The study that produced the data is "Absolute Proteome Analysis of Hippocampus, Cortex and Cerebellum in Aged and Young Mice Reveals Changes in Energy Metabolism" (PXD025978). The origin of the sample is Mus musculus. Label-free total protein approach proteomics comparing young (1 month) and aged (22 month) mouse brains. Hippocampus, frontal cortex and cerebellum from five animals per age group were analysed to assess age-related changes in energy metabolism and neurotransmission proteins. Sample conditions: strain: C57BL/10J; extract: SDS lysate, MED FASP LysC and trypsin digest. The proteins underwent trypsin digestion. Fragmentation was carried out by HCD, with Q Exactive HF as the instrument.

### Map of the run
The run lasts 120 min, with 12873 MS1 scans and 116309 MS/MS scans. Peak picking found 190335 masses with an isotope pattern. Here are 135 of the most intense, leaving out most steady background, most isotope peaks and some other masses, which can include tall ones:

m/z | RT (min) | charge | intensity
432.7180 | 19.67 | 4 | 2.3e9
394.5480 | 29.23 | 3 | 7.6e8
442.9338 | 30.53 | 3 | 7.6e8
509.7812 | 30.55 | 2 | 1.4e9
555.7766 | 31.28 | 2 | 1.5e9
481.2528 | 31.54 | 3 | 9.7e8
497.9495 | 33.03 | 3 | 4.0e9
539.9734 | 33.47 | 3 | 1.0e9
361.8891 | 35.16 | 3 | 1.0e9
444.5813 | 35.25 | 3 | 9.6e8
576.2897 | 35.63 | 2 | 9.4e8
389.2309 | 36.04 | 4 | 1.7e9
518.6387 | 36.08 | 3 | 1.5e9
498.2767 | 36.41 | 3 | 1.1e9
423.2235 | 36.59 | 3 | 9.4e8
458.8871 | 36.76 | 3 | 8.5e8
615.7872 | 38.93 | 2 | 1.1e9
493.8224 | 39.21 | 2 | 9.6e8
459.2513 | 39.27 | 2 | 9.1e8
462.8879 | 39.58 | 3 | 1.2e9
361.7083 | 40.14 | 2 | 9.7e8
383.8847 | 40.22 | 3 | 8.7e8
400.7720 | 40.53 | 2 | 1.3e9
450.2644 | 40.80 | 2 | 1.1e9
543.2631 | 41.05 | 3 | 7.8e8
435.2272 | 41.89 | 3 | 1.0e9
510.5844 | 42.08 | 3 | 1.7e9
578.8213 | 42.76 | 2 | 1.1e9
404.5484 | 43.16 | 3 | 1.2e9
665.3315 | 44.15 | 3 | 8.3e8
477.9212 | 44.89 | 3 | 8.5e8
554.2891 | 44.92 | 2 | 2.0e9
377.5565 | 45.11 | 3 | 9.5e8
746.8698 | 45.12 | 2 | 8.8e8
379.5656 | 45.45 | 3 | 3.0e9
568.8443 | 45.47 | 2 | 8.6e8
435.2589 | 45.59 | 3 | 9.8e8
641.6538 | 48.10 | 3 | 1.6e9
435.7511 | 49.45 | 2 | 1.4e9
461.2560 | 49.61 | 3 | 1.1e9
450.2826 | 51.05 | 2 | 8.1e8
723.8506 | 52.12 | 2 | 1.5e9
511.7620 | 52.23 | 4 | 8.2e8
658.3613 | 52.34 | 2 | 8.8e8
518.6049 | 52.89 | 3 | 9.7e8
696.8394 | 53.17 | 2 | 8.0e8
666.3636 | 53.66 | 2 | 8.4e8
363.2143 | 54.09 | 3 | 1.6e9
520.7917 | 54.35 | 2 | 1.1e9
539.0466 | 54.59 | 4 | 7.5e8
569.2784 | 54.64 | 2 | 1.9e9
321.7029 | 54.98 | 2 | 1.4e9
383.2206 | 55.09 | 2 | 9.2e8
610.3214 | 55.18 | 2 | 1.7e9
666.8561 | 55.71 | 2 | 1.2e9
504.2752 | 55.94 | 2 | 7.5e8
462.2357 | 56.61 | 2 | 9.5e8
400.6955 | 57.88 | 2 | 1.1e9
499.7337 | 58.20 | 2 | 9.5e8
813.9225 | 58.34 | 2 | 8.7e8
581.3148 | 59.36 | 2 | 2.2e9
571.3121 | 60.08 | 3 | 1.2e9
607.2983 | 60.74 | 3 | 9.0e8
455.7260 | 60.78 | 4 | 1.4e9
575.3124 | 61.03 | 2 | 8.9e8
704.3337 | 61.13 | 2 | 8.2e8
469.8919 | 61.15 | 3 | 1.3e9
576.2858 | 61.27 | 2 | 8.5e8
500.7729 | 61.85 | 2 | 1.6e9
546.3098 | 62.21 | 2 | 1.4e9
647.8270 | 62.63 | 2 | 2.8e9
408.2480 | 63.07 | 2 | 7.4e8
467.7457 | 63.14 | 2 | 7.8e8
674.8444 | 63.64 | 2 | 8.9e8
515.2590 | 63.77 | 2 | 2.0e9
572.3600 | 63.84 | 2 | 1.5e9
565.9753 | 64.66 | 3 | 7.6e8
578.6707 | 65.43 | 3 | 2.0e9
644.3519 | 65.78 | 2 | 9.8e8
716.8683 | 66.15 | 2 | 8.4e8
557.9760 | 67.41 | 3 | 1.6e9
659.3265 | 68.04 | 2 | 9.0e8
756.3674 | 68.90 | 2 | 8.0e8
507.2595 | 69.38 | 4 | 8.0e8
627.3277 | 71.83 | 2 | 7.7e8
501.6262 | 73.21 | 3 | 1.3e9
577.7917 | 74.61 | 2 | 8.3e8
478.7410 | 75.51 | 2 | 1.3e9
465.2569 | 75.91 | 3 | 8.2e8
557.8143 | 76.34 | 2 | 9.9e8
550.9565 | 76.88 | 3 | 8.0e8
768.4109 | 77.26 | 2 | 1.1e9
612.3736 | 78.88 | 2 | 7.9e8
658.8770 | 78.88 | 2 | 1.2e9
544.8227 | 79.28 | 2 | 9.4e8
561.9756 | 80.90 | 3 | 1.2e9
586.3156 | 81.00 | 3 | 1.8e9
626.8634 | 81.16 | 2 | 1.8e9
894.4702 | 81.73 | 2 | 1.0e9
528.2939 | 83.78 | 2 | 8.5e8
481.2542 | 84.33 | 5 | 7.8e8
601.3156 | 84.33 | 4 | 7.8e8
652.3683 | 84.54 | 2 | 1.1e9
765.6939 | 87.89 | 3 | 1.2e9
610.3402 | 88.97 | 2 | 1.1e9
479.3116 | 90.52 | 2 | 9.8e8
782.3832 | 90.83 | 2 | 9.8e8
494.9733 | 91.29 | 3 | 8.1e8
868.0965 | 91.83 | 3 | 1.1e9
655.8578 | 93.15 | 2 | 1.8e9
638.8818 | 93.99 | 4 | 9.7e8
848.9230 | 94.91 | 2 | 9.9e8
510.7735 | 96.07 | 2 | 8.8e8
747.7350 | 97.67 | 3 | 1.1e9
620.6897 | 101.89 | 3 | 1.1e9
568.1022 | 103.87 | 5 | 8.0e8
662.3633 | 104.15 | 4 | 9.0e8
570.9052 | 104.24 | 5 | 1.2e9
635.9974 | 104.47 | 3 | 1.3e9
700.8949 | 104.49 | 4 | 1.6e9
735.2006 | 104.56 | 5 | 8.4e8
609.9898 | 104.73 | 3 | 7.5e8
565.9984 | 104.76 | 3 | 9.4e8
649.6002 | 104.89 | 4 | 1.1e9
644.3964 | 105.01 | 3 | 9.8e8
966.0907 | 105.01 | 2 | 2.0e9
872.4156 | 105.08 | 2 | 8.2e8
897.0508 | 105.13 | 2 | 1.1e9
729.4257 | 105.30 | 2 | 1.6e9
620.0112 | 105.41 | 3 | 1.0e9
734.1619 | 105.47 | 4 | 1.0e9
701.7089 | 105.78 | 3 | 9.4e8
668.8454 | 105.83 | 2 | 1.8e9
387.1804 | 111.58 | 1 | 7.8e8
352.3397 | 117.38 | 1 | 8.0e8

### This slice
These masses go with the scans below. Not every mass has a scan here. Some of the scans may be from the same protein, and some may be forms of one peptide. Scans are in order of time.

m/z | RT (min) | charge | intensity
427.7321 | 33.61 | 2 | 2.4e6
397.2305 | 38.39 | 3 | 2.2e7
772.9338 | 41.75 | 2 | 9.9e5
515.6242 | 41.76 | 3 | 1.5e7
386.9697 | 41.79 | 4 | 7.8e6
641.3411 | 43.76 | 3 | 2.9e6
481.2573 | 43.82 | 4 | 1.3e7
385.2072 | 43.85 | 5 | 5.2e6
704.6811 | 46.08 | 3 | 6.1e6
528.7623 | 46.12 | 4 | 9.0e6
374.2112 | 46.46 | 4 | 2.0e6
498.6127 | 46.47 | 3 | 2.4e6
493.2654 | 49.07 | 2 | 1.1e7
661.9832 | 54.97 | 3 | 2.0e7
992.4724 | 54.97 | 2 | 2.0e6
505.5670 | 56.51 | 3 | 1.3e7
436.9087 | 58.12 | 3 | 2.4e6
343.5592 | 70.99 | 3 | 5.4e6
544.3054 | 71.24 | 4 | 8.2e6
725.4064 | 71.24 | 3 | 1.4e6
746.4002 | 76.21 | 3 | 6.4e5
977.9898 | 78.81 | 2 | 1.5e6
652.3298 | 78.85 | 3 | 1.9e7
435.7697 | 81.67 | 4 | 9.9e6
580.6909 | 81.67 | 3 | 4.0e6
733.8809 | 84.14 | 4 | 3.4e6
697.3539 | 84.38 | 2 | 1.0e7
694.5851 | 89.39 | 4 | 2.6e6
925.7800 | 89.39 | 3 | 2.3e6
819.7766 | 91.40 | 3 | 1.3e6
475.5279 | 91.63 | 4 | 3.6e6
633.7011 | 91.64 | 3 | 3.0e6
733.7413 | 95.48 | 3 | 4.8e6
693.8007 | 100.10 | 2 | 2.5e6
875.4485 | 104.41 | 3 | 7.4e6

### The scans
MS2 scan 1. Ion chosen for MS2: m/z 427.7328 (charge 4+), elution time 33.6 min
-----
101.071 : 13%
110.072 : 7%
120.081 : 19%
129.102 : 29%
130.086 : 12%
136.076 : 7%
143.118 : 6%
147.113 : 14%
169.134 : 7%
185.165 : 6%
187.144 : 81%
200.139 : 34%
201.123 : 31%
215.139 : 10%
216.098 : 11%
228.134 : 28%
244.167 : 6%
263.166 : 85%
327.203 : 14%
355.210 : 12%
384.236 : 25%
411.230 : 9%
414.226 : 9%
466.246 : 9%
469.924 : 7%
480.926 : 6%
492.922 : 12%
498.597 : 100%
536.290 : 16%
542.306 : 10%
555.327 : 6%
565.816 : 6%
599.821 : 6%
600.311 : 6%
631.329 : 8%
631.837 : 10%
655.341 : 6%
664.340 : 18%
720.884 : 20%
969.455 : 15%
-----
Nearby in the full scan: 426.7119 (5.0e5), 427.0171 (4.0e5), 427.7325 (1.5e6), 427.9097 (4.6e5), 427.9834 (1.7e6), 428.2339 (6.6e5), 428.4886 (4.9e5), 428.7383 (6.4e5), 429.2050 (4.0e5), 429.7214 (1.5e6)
Annotation: immonium Q 101.071, immonium H 110.072, a2 187.144, internal-LS 201.123, b2 215.139, internal-SQ 216.098, y4²⁺ 263.166, y12³⁺ 498.597, y13³⁺ 536.290, y9-NH3²⁺ 565.816, y10-NH3²⁺ 631.329
Putative peptide: TLSQMSHRLEPRRP
Confidence: low, 40%
Other contenders: nothing close

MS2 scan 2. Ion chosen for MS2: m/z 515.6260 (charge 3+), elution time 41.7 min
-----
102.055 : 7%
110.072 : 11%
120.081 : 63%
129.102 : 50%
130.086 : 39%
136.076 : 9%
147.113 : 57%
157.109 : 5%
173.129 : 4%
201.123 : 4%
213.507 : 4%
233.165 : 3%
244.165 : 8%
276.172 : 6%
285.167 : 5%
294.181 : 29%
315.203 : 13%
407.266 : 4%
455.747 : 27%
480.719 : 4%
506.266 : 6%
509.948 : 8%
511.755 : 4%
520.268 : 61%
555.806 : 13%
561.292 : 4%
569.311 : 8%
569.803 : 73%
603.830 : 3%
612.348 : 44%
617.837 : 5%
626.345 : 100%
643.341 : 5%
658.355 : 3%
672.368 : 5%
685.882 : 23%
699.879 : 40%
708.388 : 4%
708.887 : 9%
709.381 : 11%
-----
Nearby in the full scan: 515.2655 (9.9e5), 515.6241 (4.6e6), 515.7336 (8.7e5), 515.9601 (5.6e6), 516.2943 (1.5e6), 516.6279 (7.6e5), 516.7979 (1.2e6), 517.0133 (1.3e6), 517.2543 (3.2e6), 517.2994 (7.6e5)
Annotation: immonium E 102.055, immonium F 120.081, y1-H2O 129.102, y1-NH3 130.086, y1 147.113, y2-H2O 276.172, b2 285.167, y2 294.181, y3 407.266, b8²⁺ 455.747, p-NH3³⁺ 509.948, b9-NH3²⁺ 511.755, b9²⁺ 520.268, b10-NH3²⁺ 561.292, b10²⁺ 569.803, b11-NH3²⁺ 617.837, b11²⁺ 626.345, y12-H2O²⁺ 685.882, b12²⁺ 699.879
Putative peptide: RQPIRGSDEVLFK
Confidence: very high, 99%
Other contenders: nothing close

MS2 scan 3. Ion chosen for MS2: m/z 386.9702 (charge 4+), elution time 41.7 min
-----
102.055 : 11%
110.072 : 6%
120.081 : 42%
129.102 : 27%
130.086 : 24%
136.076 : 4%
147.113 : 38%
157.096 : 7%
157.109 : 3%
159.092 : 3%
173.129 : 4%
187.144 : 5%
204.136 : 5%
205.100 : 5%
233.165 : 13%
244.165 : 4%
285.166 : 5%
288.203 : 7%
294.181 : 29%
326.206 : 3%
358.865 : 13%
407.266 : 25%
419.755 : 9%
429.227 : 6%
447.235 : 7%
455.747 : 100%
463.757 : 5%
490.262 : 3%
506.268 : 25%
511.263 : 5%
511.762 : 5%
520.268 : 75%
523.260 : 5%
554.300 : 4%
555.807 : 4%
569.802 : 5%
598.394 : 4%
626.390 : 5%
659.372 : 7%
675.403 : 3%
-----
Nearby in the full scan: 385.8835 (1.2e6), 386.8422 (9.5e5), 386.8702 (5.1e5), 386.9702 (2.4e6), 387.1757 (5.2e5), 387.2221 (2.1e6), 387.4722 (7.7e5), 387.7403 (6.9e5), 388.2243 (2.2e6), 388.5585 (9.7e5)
The same neutral mass as scan 2, in a different charge state and at about the same time. The peaks in common include scan 2's b2, b8²⁺, b9²⁺, b10²⁺, y1, y2 and y3.
Annotation: immonium E 102.055, immonium F 120.081, y1-H2O 129.102, y1-NH3 130.086, y1 147.113, y3²⁺ 204.136, b2 285.166, y2 294.181, b5²⁺ 326.206, y3 407.266, b8-NH3²⁺ 447.235, b8²⁺ 455.747, b9-H2O²⁺ 511.263, b9-H2O²⁺ iso1 511.762, b9²⁺ 520.268, b10²⁺ 569.802
Putative peptide: RQPIRGSDEVLFK
Confidence: very high, 99%
Other contenders: nothing close

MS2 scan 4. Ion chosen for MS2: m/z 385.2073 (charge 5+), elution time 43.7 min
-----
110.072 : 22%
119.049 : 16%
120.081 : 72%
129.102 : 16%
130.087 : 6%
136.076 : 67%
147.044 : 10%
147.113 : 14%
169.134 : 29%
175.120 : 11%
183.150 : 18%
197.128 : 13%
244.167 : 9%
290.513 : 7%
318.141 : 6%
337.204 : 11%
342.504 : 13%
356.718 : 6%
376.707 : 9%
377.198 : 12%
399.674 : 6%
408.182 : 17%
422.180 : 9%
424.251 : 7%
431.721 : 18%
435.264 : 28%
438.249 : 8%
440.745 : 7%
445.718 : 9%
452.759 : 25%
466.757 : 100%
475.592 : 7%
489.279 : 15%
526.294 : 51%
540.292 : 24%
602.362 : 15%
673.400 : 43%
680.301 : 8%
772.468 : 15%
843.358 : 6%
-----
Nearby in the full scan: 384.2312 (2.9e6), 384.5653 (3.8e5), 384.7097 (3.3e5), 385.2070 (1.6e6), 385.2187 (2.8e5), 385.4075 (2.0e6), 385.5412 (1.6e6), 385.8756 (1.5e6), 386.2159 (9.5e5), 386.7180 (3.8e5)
Annotation: immonium H 110.072, y1-H2O 129.102, y1-NH3 130.087, immonium Y 136.076, y1 147.113, y8³⁺ 290.513, y6²⁺ 337.204, b7²⁺ 422.180, y8²⁺ 435.264, y4 489.279, y5 602.362, y6 673.400, y7 772.468, b7 843.358
Putative peptide: YGAHNYHPLPVALERGK
Confidence: high, 90%
Other contenders: nothing close

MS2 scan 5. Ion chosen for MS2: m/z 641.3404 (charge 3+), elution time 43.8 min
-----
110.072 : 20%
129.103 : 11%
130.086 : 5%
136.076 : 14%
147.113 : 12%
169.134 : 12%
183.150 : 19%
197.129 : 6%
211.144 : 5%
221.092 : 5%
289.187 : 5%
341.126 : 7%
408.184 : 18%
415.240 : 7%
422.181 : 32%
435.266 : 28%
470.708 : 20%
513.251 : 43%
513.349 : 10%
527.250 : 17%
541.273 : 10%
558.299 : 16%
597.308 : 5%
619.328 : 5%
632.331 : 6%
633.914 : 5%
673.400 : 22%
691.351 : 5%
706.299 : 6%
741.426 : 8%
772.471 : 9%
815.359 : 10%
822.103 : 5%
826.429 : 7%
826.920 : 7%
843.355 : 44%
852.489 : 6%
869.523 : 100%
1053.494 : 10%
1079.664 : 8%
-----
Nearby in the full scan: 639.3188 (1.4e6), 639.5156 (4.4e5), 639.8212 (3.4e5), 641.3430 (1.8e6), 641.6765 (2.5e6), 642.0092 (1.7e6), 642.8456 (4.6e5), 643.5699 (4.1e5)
The same neutral mass as scan 4, at another charge and at about the same time. Shared peaks include scan 4's b7, b7²⁺, y1, y6, y7 and y8²⁺.
Annotation: immonium H 110.072, y1-H2O 129.103, y1-NH3 130.086, immonium Y 136.076, y1 147.113, internal-PV-CO 169.134, internal-PL-CO 183.150, internal-PV 197.129, internal-PL 211.144, b2 221.092, b7²⁺ 422.181, y8²⁺ 435.266, b8²⁺ 470.708, b9²⁺ 527.250, y6 673.400, b6 706.299, y7 772.471, a7 815.359, b7 843.355, y8-NH3 852.489, y8 869.523, b9 1053.494, y10 1079.664
Putative peptide: YGAHNYHPLPVALERGK
Confidence: very high, 99%
Other contenders: nothing close

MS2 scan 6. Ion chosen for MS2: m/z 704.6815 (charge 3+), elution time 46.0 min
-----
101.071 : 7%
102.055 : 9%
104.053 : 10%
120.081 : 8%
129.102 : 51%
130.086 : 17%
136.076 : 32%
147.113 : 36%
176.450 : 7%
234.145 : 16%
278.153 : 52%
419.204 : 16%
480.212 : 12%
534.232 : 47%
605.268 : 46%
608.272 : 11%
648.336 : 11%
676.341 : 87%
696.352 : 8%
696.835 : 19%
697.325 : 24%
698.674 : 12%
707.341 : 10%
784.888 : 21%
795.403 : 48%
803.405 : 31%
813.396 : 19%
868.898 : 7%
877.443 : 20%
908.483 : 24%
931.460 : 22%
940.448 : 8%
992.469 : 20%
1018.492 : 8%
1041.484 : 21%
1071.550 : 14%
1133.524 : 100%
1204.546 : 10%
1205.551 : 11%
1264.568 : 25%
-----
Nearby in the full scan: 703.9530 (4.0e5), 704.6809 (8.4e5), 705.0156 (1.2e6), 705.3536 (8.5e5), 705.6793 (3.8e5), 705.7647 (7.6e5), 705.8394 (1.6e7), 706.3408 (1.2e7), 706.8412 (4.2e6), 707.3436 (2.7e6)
Annotation: immonium Q 101.071, immonium E 102.055, immonium F 120.081, y1-H2O 129.102, y1-NH3 130.086, immonium Y 136.076, y1 147.113, y2 234.145, y5 648.336, p-H2O³⁺ 698.674, y13²⁺ 784.888, y6 795.403, y14²⁺ 813.396, y7 908.483, y17²⁺ 992.469, b10 1041.484, y8 1071.550, b11 1204.546, b11 iso1 1205.551
Putative peptide: KTEQGPPSSEYIFERESK
Confidence: very high, 99%
Other contenders: nothing close

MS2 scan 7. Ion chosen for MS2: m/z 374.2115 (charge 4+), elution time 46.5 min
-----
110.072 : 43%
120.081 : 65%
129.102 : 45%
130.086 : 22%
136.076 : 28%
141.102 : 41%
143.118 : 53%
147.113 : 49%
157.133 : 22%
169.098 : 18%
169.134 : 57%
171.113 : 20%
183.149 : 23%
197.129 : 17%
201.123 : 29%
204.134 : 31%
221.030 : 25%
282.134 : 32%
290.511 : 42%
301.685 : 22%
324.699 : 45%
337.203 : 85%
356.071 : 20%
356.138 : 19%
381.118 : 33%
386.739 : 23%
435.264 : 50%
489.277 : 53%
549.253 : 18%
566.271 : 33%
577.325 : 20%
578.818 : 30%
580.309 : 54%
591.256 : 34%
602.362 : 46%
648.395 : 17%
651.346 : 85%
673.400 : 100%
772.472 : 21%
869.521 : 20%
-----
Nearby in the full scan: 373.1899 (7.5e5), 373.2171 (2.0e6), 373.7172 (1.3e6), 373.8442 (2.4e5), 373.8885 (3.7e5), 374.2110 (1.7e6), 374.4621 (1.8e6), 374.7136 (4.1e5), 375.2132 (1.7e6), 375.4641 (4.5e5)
Relative to scan 5, this peptide measures about 428.18 Da lighter. Shared peaks include that scan's y1, y6, y7, y8 and y8²⁺.
Annotation: immonium H 110.072, y1-H2O 129.102, y1-NH3 130.086, immonium Y 136.076, internal-VA-CO 143.118, y1 147.113, internal-PV-CO 169.134, internal-VA 171.113, internal-PV 197.129, y2 204.134, y8³⁺ 290.511, y5²⁺ 301.685, y6²⁺ 337.203, y7²⁺ 386.739, y8²⁺ 435.264, y4 489.277, y5 602.362, y6 673.400, y7 772.472, y8 869.521
Putative peptide: NYHPLPVALERGK
Confidence: very high, 99%
Other contenders: nothing close

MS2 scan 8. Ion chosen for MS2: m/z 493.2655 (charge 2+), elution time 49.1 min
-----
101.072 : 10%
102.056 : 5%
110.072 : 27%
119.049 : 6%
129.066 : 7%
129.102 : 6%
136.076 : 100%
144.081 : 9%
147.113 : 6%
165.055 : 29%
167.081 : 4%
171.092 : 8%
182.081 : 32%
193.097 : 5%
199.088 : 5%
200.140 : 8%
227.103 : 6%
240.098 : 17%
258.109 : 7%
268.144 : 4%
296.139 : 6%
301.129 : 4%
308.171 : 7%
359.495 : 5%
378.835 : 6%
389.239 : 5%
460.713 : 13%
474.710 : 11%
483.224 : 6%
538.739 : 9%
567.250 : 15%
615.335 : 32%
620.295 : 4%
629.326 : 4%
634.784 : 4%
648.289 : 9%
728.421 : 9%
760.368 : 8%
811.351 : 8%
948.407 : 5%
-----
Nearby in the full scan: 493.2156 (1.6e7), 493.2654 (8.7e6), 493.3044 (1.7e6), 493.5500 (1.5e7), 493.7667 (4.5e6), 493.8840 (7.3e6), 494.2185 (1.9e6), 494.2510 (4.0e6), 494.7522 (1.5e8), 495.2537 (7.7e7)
Annotation: immonium Q 101.072, a1 102.056, y1-H2O 129.102, y1 147.113, b2-H2O 240.098, b2 258.109, y5²⁺ 308.171, y3 389.239, y5 615.335, y6 728.421
Putative peptide: EQLPELEK
Confidence: very high, 98%
Other contenders: nothing close

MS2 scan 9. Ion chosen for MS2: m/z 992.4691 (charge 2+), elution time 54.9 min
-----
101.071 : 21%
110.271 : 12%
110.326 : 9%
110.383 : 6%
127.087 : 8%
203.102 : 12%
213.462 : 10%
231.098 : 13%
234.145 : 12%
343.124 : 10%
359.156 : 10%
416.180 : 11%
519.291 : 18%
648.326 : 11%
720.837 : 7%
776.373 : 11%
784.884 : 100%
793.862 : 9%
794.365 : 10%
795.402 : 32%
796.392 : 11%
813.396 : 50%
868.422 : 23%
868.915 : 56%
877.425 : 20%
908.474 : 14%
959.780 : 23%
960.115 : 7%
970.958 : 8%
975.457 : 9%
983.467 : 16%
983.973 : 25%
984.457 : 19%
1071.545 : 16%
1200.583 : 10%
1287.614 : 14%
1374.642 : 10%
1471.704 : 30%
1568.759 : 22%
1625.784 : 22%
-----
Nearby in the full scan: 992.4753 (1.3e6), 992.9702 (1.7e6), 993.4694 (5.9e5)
Relative to scan 6, this peptide measures about 128.10 Da lighter. Shared peaks include scan 6's y2, y5, y6, y7, y8, y13²⁺ and y14²⁺.
Annotation: immonium Q 101.071, a2 203.102, b2 231.098, y2 234.145, b3 359.156, b4 416.180, y4 519.291, y5 648.326, y13-NH3²⁺ 776.373, y13²⁺ 784.884, y6 795.402, y14²⁺ 813.396, y15-H2O²⁺ 868.422, y15-NH3²⁺ 868.915, y15²⁺ 877.425, y7 908.474, p-H2O²⁺ 983.467, p-H2O²⁺ iso1 983.973, y8 1071.545, y9 1200.583, y10 1287.614, y11 1374.642, y12 1471.704, y13 1568.759, y14 1625.784
Putative peptide: TEQGPPSSEYIFERESK
Confidence: very high, 99%
Other contenders: nothing close

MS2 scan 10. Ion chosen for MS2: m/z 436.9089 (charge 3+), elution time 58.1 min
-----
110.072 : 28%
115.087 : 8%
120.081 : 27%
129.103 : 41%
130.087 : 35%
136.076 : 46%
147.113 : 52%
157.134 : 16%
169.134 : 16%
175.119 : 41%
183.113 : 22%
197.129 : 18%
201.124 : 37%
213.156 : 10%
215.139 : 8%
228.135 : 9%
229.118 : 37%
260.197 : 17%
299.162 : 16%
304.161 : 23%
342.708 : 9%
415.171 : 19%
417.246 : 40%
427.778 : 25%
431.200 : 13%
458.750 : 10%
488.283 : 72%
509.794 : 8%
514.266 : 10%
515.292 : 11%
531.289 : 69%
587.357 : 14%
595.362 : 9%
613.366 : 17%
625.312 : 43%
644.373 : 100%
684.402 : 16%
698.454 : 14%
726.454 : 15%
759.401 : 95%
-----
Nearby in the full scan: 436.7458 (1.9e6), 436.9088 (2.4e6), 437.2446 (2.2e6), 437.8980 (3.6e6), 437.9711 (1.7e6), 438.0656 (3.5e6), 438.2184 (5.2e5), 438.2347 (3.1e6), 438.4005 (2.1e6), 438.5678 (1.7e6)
Against scan 7, the neutral mass is about 185.11 Da lighter. Shifted by that mass: scan 7's y4 to 304.161 (y2 here), y5 to 417.246 (y3 here), y6 to 488.283 (y4 here), y7 to 587.357 (y5 here), y8 to 684.402 (y6 here).
Annotation: immonium H 110.072, immonium Y 136.076, y1 175.119, y2 304.161, y6²⁺ 342.708, b3 415.171, y3 417.246, y4 488.283, y5 587.357, b5 625.312, y6 684.402
Putative peptide: NYHPLPVALER
Confidence: very high, 99%
Other contenders: nothing close

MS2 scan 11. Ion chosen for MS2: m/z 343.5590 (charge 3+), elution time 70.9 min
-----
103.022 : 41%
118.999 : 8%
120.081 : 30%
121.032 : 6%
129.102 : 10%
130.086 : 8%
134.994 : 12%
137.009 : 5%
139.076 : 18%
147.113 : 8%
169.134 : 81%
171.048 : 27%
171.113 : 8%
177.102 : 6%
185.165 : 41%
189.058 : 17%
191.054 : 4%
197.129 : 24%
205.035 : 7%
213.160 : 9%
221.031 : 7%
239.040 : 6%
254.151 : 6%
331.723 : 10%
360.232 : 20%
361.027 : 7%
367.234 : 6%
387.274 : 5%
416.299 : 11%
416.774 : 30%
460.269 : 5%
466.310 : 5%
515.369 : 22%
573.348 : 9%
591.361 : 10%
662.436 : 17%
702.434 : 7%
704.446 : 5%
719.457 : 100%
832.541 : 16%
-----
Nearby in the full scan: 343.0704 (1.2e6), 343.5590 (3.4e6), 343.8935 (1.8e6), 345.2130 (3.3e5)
Annotation: immonium F 120.081, y1-H2O 129.102, y1-NH3 130.086, y1 147.113, a2 169.134, internal-LG 171.113, internal-VL-CO 185.165, b2 197.129, internal-VL 213.160, y5²⁺ 331.723, y6²⁺ 360.232, b4 367.234, y3 416.299, y7²⁺ 416.774, internal-GFVR 460.269, y8²⁺ 466.310, y4 515.369, y5 662.436, y6-NH3 702.434, y6 719.457, y7 832.541
Putative peptide: PVLGFVRLK
Confidence: very high, 99%
Other contenders: nothing close

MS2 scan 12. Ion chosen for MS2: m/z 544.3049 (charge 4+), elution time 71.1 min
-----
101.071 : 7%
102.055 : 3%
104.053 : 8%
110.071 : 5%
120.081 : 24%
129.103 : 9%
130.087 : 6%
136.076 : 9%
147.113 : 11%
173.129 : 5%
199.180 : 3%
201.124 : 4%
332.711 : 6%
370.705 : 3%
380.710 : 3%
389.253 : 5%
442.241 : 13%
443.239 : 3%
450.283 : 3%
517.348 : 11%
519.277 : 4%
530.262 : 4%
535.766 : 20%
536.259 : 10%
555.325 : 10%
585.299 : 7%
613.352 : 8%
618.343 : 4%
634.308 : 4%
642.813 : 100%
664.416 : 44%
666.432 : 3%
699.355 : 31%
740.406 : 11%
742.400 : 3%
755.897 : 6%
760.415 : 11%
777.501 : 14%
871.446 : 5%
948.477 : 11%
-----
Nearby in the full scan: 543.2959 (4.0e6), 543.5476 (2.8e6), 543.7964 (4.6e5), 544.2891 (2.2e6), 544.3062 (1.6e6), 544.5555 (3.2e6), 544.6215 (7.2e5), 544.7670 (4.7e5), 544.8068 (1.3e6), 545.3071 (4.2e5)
Annotation: immonium E 102.055, immonium F 120.081, y1-H2O 129.103, y1-NH3 130.087, y1 147.113, y5²⁺ 332.711, y6²⁺ 389.253, y4 517.348, b9²⁺ 535.766, b10²⁺ 585.299, b11²⁺ 642.813, y5 664.416, b12²⁺ 699.355, b13²⁺ 755.897, y6 777.501, b15-NH3²⁺ 871.446
Putative peptide: RPLERSSEDVDIIFTRLK
Confidence: high, 90%
Other contenders: nothing close
Further peaks fit a co-eluting peptide: RDAVLQGMFYFRK, 3+, precursor 544.29. Ions: b4 442.241, y3 450.283, b5 555.325, b7 740.406, y5 760.415, y7 948.477

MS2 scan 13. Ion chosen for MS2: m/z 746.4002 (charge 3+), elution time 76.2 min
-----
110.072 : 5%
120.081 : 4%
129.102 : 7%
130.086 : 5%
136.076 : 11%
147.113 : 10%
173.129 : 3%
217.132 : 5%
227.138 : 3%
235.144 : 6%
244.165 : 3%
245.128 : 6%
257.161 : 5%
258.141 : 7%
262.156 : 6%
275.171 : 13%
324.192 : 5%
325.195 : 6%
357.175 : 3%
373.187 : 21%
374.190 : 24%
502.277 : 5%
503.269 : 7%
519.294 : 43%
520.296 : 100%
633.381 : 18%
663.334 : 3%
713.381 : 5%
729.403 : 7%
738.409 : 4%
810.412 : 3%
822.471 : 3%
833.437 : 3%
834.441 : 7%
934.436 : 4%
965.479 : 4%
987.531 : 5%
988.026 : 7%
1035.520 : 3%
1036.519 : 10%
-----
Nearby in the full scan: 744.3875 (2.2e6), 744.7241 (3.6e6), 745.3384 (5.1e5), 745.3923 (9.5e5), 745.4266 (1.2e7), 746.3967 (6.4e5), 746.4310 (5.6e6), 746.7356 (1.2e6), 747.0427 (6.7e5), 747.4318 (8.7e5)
Annotation: immonium H 110.072, y1-H2O 129.102, y1-NH3 130.086, immonium Y 136.076, y1 147.113, a2 235.144, b2-H2O 245.128, y18²⁺ 987.531, y18²⁺ iso1 988.026, b19-H2O²⁺ 1036.519
Putative peptide: VYCIDHTYTTIRVPVAASVK with an M+1 precursor
Confidence: low, 60%
Other contenders: nothing close

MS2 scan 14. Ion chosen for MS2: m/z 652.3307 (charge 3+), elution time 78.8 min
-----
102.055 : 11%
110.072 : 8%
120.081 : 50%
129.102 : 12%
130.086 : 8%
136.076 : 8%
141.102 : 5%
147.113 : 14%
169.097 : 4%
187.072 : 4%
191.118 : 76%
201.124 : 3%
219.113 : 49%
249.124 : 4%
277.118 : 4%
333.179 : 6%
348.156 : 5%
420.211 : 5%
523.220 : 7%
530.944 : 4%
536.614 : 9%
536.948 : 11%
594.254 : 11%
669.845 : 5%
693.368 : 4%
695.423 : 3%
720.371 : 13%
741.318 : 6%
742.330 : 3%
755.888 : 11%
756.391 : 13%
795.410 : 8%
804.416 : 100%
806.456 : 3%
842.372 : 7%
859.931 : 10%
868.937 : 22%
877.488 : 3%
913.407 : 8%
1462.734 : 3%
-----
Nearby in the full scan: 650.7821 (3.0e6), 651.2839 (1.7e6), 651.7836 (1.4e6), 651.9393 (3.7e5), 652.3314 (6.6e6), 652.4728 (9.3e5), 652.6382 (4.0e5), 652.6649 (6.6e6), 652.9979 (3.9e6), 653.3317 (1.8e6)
Annotation: immonium E 102.055, immonium F 120.081, y1-H2O 129.102, y1-NH3 130.086, internal-PA-CO 141.102, y1 147.113, internal-PA 169.097, internal-GE 187.072, a2 191.118, b2 219.113, internal-TF 249.124, internal-FE 277.118, y3 333.179, b3 348.156, y4 420.211, y5 523.220, y16³⁺ 536.614, y16³⁺ iso1 536.948, y6 594.254, y13²⁺ 669.845, y14²⁺ 720.371, y7 741.318, y15²⁺ 755.888, y15²⁺ iso1 756.391, y16-H2O²⁺ 795.410, y16²⁺ 804.416, y8 842.372, y17-H2O²⁺ 859.931, y17²⁺ 868.937, y9 913.407
Putative peptide: AFEPATGRVIATFACSGEK
Confidence: very high, 99%
Other contenders: nothing close

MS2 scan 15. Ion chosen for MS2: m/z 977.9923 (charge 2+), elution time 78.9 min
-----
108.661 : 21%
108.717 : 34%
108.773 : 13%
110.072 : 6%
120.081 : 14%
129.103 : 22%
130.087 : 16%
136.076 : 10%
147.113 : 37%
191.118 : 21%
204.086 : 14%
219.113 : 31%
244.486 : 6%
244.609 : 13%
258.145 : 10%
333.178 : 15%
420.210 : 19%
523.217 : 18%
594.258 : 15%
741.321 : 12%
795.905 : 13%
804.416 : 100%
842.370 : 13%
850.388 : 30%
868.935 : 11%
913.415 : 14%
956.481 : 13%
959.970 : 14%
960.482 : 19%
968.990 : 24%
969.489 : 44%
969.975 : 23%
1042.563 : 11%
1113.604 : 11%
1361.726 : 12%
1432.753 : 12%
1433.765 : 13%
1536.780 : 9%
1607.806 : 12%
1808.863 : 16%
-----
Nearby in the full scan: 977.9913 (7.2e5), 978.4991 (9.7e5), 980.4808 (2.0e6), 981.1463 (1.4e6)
The same neutral mass as scan 14, at another charge and at about the same time. Shared peaks include that scan's y4, y5, y6, y7, y8, y9, y16²⁺ and y17²⁺.
Annotation: immonium F 120.081, y1-H2O 129.103, y1-NH3 130.087, y1 147.113, a2 191.118, b2 219.113, y2-H2O 258.145, y3 333.178, y4 420.210, y5 523.217, y6 594.258, y7 741.321, y16-NH3²⁺ 795.905, y16²⁺ 804.416, y8 842.370, y17²⁺ 868.935, y9 913.415, p-H2O²⁺ 968.990, p-NH3²⁺ 969.489, b10 1042.563, b11 1113.604, b13 1361.726, b14 1432.753, b14 iso1 1433.765, y16 1607.806, b18 1808.863
Putative peptide: AFEPATGRVIATFACSGEK
Confidence: very high, 99%
Other contenders: nothing close

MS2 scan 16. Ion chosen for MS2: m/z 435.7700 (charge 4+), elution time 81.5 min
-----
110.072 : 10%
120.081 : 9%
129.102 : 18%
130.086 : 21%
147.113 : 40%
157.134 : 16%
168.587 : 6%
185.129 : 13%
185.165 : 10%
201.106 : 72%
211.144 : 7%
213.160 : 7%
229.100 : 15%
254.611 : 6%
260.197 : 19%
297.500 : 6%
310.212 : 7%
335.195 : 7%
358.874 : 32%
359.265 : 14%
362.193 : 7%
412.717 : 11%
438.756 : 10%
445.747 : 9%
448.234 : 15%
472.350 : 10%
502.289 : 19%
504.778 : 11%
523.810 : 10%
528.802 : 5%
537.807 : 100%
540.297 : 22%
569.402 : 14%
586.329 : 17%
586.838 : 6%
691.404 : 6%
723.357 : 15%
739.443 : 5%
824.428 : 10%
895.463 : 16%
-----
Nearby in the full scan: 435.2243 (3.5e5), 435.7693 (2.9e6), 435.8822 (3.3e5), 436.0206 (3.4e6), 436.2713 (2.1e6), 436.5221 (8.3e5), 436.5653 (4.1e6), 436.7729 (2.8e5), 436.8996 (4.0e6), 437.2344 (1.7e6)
Annotation: immonium H 110.072, y1-H2O 129.102, y1-NH3 130.086, y1 147.113, internal-LA-CO 157.134, b3²⁺ 168.587, internal-LA 185.129, internal-LV-CO 185.165, internal-PL 211.144, internal-LV 213.160, b5²⁺ 254.611, y2 260.197, b8³⁺ 297.500, internal-PLV 310.212, b9³⁺ 335.195, b10³⁺ 358.874, y3 359.265, b8²⁺ 445.747, y4 472.350, b9²⁺ 502.289, b10-H2O²⁺ 528.802, b10²⁺ 537.807, y5 569.402, b11²⁺ 586.329, b13²⁺ 691.404
Putative peptide: PTHGDIIRLAPPLVIK
Confidence: very high, 99%
Other contenders: nothing close

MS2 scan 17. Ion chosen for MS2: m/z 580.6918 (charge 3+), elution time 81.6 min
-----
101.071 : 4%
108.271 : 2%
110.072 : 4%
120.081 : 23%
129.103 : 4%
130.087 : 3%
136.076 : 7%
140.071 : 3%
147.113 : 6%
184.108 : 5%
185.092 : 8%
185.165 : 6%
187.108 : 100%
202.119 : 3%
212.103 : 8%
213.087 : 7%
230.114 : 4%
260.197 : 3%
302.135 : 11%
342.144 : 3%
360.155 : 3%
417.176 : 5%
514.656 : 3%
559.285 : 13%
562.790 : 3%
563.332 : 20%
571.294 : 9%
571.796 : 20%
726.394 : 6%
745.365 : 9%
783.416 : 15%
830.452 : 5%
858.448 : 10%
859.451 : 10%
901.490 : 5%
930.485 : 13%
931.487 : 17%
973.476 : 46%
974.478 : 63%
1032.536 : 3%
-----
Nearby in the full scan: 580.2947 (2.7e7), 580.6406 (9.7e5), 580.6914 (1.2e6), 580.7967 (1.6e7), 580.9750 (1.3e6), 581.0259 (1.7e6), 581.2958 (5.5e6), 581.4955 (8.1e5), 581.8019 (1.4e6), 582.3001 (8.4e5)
Annotation: immonium H 110.072, y1-H2O 129.103, y1-NH3 130.087, y1 147.113, y2 260.197, y14³⁺ 514.656
Putative peptide: PTHGDIIRLAPPLVIK
Confidence: low, 45%
Other contenders: nothing close

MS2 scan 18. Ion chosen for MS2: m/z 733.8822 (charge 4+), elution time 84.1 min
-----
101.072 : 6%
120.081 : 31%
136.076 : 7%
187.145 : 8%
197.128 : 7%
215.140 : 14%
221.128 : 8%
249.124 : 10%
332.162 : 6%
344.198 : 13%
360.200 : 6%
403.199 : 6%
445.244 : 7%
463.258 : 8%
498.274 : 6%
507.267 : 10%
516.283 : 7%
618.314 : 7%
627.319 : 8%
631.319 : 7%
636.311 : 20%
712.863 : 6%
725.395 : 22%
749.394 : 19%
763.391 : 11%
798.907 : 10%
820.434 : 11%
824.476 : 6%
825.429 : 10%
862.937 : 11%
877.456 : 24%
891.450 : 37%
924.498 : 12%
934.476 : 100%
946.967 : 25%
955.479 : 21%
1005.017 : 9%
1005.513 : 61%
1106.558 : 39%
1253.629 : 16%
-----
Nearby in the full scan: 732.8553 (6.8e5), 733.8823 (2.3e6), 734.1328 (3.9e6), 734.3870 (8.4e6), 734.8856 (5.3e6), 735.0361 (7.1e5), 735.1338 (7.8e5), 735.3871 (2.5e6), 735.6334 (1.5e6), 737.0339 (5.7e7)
Annotation: a2 101.072, immonium F 120.081, y12²⁺ 712.863, y13²⁺ 763.391, y14²⁺ 798.907, b9 825.429, y16²⁺ 862.937, y17²⁺ 891.450, b10 924.498, y18-NH3²⁺ 946.967, y18²⁺ 955.479, y19²⁺ 1005.017
Putative peptide: AGAPPGLFNVVQGGAATGQFLCHHREVAK
Confidence: high, 90%
Other contenders: nothing close

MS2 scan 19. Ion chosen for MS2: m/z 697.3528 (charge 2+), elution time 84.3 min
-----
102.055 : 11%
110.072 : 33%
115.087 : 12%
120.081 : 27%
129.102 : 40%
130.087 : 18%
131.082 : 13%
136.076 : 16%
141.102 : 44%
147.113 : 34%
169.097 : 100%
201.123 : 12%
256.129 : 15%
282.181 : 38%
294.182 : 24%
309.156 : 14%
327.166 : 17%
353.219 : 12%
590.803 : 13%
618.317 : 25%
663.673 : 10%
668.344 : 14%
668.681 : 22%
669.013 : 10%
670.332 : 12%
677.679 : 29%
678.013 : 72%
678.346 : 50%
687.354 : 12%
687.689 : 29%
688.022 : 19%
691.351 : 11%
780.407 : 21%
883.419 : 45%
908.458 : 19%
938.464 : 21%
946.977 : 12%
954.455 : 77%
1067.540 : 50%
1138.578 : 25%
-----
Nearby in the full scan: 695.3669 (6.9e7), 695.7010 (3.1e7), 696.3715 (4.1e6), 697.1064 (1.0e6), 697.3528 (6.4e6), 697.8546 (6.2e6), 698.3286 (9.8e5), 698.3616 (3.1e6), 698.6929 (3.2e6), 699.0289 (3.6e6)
Annotation: immonium F 120.081, y1-H2O 129.102, y1-NH3 130.087, a2 131.082, y1 147.113, b3 256.129, internal-PAL 282.181, y2 294.182, b4-H2O 309.156, b4 327.166, internal-APAL 353.219, y12²⁺ 618.317, y7 780.407, y8 883.419, y9 954.455, y10 1067.540, y11 1138.578
Putative peptide: SAPALACGNAMIFK
Confidence: very high, 99%
Other contenders: nothing close

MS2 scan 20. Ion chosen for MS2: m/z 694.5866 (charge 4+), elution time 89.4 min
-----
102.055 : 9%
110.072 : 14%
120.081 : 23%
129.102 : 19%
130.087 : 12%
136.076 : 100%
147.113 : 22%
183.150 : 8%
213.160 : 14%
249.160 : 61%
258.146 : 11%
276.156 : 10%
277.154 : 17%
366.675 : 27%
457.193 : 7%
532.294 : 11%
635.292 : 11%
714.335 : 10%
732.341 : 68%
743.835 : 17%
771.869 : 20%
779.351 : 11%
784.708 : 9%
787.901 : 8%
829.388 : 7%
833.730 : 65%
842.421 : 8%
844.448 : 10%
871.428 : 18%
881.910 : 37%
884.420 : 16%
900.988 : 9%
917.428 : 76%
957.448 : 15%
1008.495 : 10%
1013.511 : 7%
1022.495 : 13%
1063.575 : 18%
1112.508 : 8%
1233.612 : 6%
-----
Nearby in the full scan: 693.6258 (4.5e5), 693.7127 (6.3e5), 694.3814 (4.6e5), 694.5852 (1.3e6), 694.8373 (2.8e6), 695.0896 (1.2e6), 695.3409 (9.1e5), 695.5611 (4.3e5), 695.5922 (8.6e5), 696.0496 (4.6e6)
Annotation: immonium E 102.055, immonium F 120.081, y1-H2O 129.102, y1-NH3 130.087, immonium Y 136.076, y1 147.113, a2 249.160, y2-H2O 258.146, y2 276.156, b2 277.154, y6²⁺ 366.675, internal-PTEE 457.193, y5 635.292, y6-H2O 714.335, y6 732.341, y13²⁺ 771.869, y19³⁺ 784.708, y14²⁺ 829.388, y20³⁺ 833.730, y21³⁺ 871.428, b13²⁺ 881.910, b14²⁺ 917.428, b15-NH3²⁺ 957.448, y9 1013.511, b16²⁺ 1022.495, b9 1233.612
Putative peptide: YLFYRFLDDEREDAPLPTEEEK
Confidence: very high, 99%
Other contenders: nothing close

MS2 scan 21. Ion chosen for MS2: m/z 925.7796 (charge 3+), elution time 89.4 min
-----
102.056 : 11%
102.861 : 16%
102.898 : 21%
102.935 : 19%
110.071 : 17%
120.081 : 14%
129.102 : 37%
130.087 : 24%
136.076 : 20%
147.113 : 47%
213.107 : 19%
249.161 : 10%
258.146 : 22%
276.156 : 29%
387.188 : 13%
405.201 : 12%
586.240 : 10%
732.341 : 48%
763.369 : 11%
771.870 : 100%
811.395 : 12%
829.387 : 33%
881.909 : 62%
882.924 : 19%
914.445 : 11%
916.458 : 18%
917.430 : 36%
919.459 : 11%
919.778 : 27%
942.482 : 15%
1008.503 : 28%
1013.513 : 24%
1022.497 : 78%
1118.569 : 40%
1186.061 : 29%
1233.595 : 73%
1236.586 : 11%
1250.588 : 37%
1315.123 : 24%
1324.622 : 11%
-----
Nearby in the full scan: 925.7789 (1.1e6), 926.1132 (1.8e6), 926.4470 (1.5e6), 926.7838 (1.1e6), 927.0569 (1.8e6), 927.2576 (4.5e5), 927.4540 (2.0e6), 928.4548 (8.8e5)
The same neutral mass as scan 20, at another charge and at about the same time. Recurring here: that scan's b14²⁺, b16²⁺, y1, y2, y6, y9, y13²⁺ and y14²⁺.
Annotation: immonium E 102.056, immonium F 120.081, y1-H2O 129.102, y1-NH3 130.087, immonium Y 136.076, y1 147.113, a2 249.161, y2-H2O 258.146, y2 276.156, y3-H2O 387.188, y3 405.201, internal-PTEEE 586.240, y6 732.341, y13²⁺ 771.870, y14²⁺ 829.387, b13²⁺ 881.909, b14²⁺ 917.430, p-H2O³⁺ 919.778, y8 942.482, y9 1013.513, b16²⁺ 1022.497, b8 1118.569, b19²⁺ 1186.061, b9 1233.595, b20²⁺ 1250.588
Putative peptide: YLFYRFLDDEREDAPLPTEEEK
Confidence: high, 90%
Other contenders: nothing close

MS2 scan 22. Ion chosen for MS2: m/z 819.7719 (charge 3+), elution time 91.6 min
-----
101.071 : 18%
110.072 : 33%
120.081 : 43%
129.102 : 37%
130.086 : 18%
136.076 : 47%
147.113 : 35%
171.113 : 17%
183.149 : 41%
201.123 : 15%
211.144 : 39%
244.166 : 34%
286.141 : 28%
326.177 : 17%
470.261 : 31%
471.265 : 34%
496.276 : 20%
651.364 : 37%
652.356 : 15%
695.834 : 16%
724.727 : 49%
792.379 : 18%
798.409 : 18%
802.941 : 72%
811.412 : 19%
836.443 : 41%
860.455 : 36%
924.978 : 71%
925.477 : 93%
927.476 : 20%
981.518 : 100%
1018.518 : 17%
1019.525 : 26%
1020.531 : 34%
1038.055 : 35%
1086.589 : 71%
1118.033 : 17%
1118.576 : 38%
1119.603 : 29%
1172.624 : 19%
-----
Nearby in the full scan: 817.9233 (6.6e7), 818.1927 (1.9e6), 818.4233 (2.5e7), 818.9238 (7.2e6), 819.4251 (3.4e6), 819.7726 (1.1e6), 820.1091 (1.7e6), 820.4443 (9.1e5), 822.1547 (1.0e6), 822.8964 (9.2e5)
Annotation: immonium H 110.072, b2 171.113, internal-PL-CO 183.149, internal-PL 211.144, b3 286.141, y5²⁺ 326.177, b5 496.276, y5 651.364, y19³⁺ 724.727, y14²⁺ 802.941, y7 836.443, y15²⁺ 860.455, y16²⁺ 924.978, y16²⁺ iso1 925.477, y17²⁺ 981.518, y18²⁺ 1038.055, y19²⁺ 1086.589, y21²⁺ 1172.624
Putative peptide: LGDPLLEDTRMGPLINAPHLER
Confidence: high, 90%
Other contenders: nothing close

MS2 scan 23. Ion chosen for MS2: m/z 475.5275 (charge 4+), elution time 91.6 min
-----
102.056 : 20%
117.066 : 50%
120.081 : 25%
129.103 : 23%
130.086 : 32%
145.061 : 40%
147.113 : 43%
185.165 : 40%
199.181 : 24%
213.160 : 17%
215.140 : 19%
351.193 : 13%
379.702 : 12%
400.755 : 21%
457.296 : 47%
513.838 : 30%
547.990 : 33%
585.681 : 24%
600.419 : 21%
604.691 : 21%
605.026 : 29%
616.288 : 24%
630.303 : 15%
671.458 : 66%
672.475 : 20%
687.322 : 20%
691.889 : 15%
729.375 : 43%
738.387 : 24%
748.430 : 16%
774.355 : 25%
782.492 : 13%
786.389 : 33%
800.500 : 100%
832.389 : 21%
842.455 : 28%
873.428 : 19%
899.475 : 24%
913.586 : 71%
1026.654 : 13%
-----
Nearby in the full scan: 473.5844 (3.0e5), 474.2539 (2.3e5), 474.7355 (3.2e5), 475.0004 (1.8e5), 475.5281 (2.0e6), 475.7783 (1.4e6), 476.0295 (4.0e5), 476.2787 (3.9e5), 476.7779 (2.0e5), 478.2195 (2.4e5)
Annotation: immonium E 102.056, a2 117.066, y1-H2O 129.103, y1-NH3 130.086, b2 145.061, y1 147.113, internal-VL-CO 185.165, internal-VL 213.160, y7²⁺ 400.755, y8²⁺ 457.296, y9²⁺ 513.838, y14³⁺ 547.990, y15³⁺ 585.681, y5 600.419, y16³⁺ 604.691, y16³⁺ iso1 605.026, y6 671.458, b7 774.355, y7-H2O 782.492, y7 800.500, b8 873.428, y8 913.586
Putative peptide: SGLERCQVLLEAARIIK
Confidence: very high, 99%
Other contenders: nothing close

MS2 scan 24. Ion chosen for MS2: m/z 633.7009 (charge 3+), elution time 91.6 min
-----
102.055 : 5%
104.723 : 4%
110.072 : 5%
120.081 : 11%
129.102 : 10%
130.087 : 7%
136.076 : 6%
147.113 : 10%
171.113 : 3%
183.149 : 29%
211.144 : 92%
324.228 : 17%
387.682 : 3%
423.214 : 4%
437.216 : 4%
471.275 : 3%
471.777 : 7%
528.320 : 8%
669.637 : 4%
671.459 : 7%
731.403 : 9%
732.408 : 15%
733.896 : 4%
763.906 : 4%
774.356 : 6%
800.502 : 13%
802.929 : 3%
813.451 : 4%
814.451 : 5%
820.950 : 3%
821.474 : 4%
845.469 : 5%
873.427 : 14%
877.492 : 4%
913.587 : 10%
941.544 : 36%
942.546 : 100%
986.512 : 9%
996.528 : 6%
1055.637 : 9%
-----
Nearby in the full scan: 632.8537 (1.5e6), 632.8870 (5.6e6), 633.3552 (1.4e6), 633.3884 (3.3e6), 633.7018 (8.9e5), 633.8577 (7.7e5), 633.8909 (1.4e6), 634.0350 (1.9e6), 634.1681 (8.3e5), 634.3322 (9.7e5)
The same neutral mass as scan 23, at another charge and at about the same time. The peaks in common include that scan's b7, b8, y1, y6, y7 and y8.
Annotation: immonium E 102.055, y1-H2O 129.102, y1-NH3 130.087, y1 147.113, b7²⁺ 387.682, b8²⁺ 437.216, y6 671.459, b14²⁺ 763.906, b7 774.356, y7 800.502, y14²⁺ 821.474, b8 873.427, y8 913.587, b9 986.512
Putative peptide: SGLERCQVLLEAARIIK
Confidence: very high, 99%
Other contenders: nothing close

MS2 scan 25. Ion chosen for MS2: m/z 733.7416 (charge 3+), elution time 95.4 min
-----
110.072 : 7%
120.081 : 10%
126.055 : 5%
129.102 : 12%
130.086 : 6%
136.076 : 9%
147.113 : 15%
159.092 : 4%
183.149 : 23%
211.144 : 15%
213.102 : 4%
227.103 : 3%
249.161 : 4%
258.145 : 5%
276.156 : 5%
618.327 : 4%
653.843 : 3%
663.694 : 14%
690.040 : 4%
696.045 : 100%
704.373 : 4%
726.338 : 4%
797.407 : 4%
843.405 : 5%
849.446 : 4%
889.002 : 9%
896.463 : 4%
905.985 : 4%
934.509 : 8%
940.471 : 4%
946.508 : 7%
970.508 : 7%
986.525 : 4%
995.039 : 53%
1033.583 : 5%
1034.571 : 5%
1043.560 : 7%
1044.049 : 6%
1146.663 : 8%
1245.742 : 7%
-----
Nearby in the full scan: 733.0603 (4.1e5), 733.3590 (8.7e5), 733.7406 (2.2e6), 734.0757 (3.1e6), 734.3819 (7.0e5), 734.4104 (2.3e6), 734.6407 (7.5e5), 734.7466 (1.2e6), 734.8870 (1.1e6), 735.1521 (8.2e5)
Annotation: immonium F 120.081, y1-H2O 129.102, y1-NH3 130.086, y1 147.113, a2 183.149, b2 211.144, y2-H2O 258.145, y2 276.156, y18³⁺ 663.694, y19³⁺ 696.045, y6-NH3 704.373, y16²⁺ 889.002, b17²⁺ 905.985, y8 934.509, y17²⁺ 946.508, y18-NH3²⁺ 986.525, y18²⁺ 995.039, y9 1033.583, y19-H2O²⁺ 1034.571, y19²⁺ 1043.560, y10 1146.663, y11 1245.742
Putative peptide: IPPDSETTLVLVGRANFLEK
Confidence: very high, 99%
Other contenders: nothing close

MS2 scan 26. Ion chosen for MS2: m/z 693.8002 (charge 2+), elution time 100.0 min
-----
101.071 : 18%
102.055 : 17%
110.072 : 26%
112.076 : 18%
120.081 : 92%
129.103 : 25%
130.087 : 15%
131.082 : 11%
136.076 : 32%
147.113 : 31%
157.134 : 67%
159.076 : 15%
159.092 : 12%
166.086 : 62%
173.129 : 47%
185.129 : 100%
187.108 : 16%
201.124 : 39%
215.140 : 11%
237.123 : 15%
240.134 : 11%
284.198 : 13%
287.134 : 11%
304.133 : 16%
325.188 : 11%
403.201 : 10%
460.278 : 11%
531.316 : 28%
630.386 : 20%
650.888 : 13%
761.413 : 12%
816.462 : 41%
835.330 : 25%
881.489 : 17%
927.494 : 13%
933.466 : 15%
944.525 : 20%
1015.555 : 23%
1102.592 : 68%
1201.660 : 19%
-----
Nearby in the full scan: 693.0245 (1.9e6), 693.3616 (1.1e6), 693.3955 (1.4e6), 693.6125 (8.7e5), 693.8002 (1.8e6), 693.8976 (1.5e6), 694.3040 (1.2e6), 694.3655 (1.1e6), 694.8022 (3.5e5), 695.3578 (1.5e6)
Annotation: immonium E 102.055, immonium F 120.081, y1 166.086, a2 173.129, b2 201.124, y2 237.123, b3 304.133, b4 403.201, b8 835.330
Putative peptide: TVCVEMGDVESAF
Confidence: very high, 99%
Other contenders: nothing close
Further peaks fit a co-eluting peptide: ALVSAQWVAEALK, 2+, precursor 693.40. Ions: y1 147.113, b2 185.129, b3 284.198, y4 460.278, y5 531.316, y6 630.386, y7 816.462, y8 944.525, y9 1015.555, y10 1102.592, y11 1201.660

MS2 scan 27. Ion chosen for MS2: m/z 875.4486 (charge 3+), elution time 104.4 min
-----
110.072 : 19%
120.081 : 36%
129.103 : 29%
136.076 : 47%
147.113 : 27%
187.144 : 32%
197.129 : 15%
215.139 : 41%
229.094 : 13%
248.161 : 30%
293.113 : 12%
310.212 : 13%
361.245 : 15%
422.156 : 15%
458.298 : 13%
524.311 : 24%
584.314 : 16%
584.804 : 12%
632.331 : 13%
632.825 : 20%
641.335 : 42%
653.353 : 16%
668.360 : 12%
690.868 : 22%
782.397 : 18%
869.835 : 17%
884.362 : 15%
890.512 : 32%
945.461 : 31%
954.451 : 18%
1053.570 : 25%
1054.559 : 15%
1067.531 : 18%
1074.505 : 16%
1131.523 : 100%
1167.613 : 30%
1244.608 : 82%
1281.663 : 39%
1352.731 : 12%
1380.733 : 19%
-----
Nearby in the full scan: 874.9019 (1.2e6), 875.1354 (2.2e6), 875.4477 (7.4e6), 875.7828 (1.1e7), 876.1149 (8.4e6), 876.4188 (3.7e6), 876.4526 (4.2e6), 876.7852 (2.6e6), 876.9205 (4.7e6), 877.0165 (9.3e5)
Annotation: immonium F 120.081, y1-H2O 129.103, immonium Y 136.076, y1 147.113, a2 187.144, b2-H2O 197.129, b2 215.139, internal-NN 229.094, y2 248.161, internal-EY 293.113, b3-H2O 310.212, y3 361.245, internal-EYE 422.156, y4 524.311, b10²⁺ 584.314, b11-H2O²⁺ 632.331, b11-NH3²⁺ 632.825, b11²⁺ 641.335, y5 653.353, b12²⁺ 690.868, y6 782.397, b8 890.512, y7 945.461, b9 1053.570, y8 1074.505, y9 1131.523, b10 1167.613, y10 1244.608, b11 1281.663, a12 1352.731, b12 1380.733
Putative peptide: LTLTSRAFYNNVLGEYEEYITK
Confidence: very high, 99%
Other contenders: nothing close

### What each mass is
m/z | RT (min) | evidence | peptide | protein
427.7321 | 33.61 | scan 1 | TLSQMSHRLEPRRP (only a guess) | Rapgef4, if the peptide is right
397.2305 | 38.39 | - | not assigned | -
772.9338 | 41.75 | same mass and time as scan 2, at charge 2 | RQPIRGSDEVLFK | Rapgef4
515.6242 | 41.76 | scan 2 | RQPIRGSDEVLFK | Rapgef4
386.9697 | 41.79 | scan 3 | RQPIRGSDEVLFK | Rapgef4
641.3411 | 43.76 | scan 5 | YGAHNYHPLPVALERGK | Oat
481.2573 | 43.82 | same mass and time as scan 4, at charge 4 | YGAHNYHPLPVALERGK | Oat
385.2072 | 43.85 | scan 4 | YGAHNYHPLPVALERGK | Oat
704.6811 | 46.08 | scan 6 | KTEQGPPSSEYIFERESK | Oat
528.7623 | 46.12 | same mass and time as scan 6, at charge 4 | KTEQGPPSSEYIFERESK | Oat
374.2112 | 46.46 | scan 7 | NYHPLPVALERGK | Oat
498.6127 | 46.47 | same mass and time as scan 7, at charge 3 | NYHPLPVALERGK | Oat
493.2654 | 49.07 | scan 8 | EQLPELEK | Rapgef4
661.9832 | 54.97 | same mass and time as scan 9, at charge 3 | TEQGPPSSEYIFERESK | Oat
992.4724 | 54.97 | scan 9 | TEQGPPSSEYIFERESK | Oat
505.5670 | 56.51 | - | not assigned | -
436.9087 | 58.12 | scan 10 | NYHPLPVALER | Oat
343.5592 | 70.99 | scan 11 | PVLGFVRLK | Slc4a1
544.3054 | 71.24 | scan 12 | RPLERSSEDVDIIFTRLK | Rapgef4
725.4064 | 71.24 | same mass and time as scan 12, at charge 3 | RPLERSSEDVDIIFTRLK | Rapgef4
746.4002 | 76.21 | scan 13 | VYCIDHTYTTIRVPVAASVK with an M+1 precursor (uncertain) | Rapgef4, if the peptide is right
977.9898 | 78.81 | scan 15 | AFEPATGRVIATFACSGEK | Aldh9a1
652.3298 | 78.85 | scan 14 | AFEPATGRVIATFACSGEK | Aldh9a1
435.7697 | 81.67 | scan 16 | PTHGDIIRLAPPLVIK | Oat
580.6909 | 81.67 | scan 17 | PTHGDIIRLAPPLVIK (only a guess) | Oat, if the peptide is right
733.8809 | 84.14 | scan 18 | AGAPPGLFNVVQGGAATGQFLCHHREVAK | Aldh9a1
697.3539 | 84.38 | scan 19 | SAPALACGNAMIFK | Aldh9a1
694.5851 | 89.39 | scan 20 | YLFYRFLDDEREDAPLPTEEEK | Rapgef4
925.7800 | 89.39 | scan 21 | YLFYRFLDDEREDAPLPTEEEK | Rapgef4
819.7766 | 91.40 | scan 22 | LGDPLLEDTRMGPLINAPHLER | Aldh9a1
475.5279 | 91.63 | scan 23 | SGLERCQVLLEAARIIK | Aldh9a1
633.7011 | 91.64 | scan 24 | SGLERCQVLLEAARIIK | Aldh9a1
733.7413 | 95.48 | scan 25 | IPPDSETTLVLVGRANFLEK | Slc4a1
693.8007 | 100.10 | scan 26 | TVCVEMGDVESAF | Aldh9a1
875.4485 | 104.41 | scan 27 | LTLTSRAFYNNVLGEYEEYITK | Oat

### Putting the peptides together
- Scans 2, 3, 8, 12, 20 and 21: 4 peptides of Rap guanine nucleotide exchange factor 4 (Rapgef4, Q9EQZ6). These scans cover residues 22-39, 284-305, 621-628 and 661-673 of its 1011 residues. Scans 1 and 13 may belong here too.
- Scans 4, 5, 6, 7, 9, 10, 16 and 27: 7 peptides of Ornithine aminotransferase, mitochondrial (Oat, P29758). These scans cover residues 32-66, 108-129 and 406-421 of its 439 residues. Scan 17 may belong here too.
- Scans 11 and 25: 2 peptides of Band 3 anion transport protein (Slc4a1, P04919). These scans cover residues 233-261 of its 929 residues.
- Scans 14, 15, 18, 19, 22, 23, 24 and 26: 6 peptides of 4-trimethylaminobutyraldehyde dehydrogenase (Aldh9a1, Q9JLJ2). These scans cover residues 31-49, 69-85, 167-180, 199-227, 317-338 and 482-494 of its 494 residues.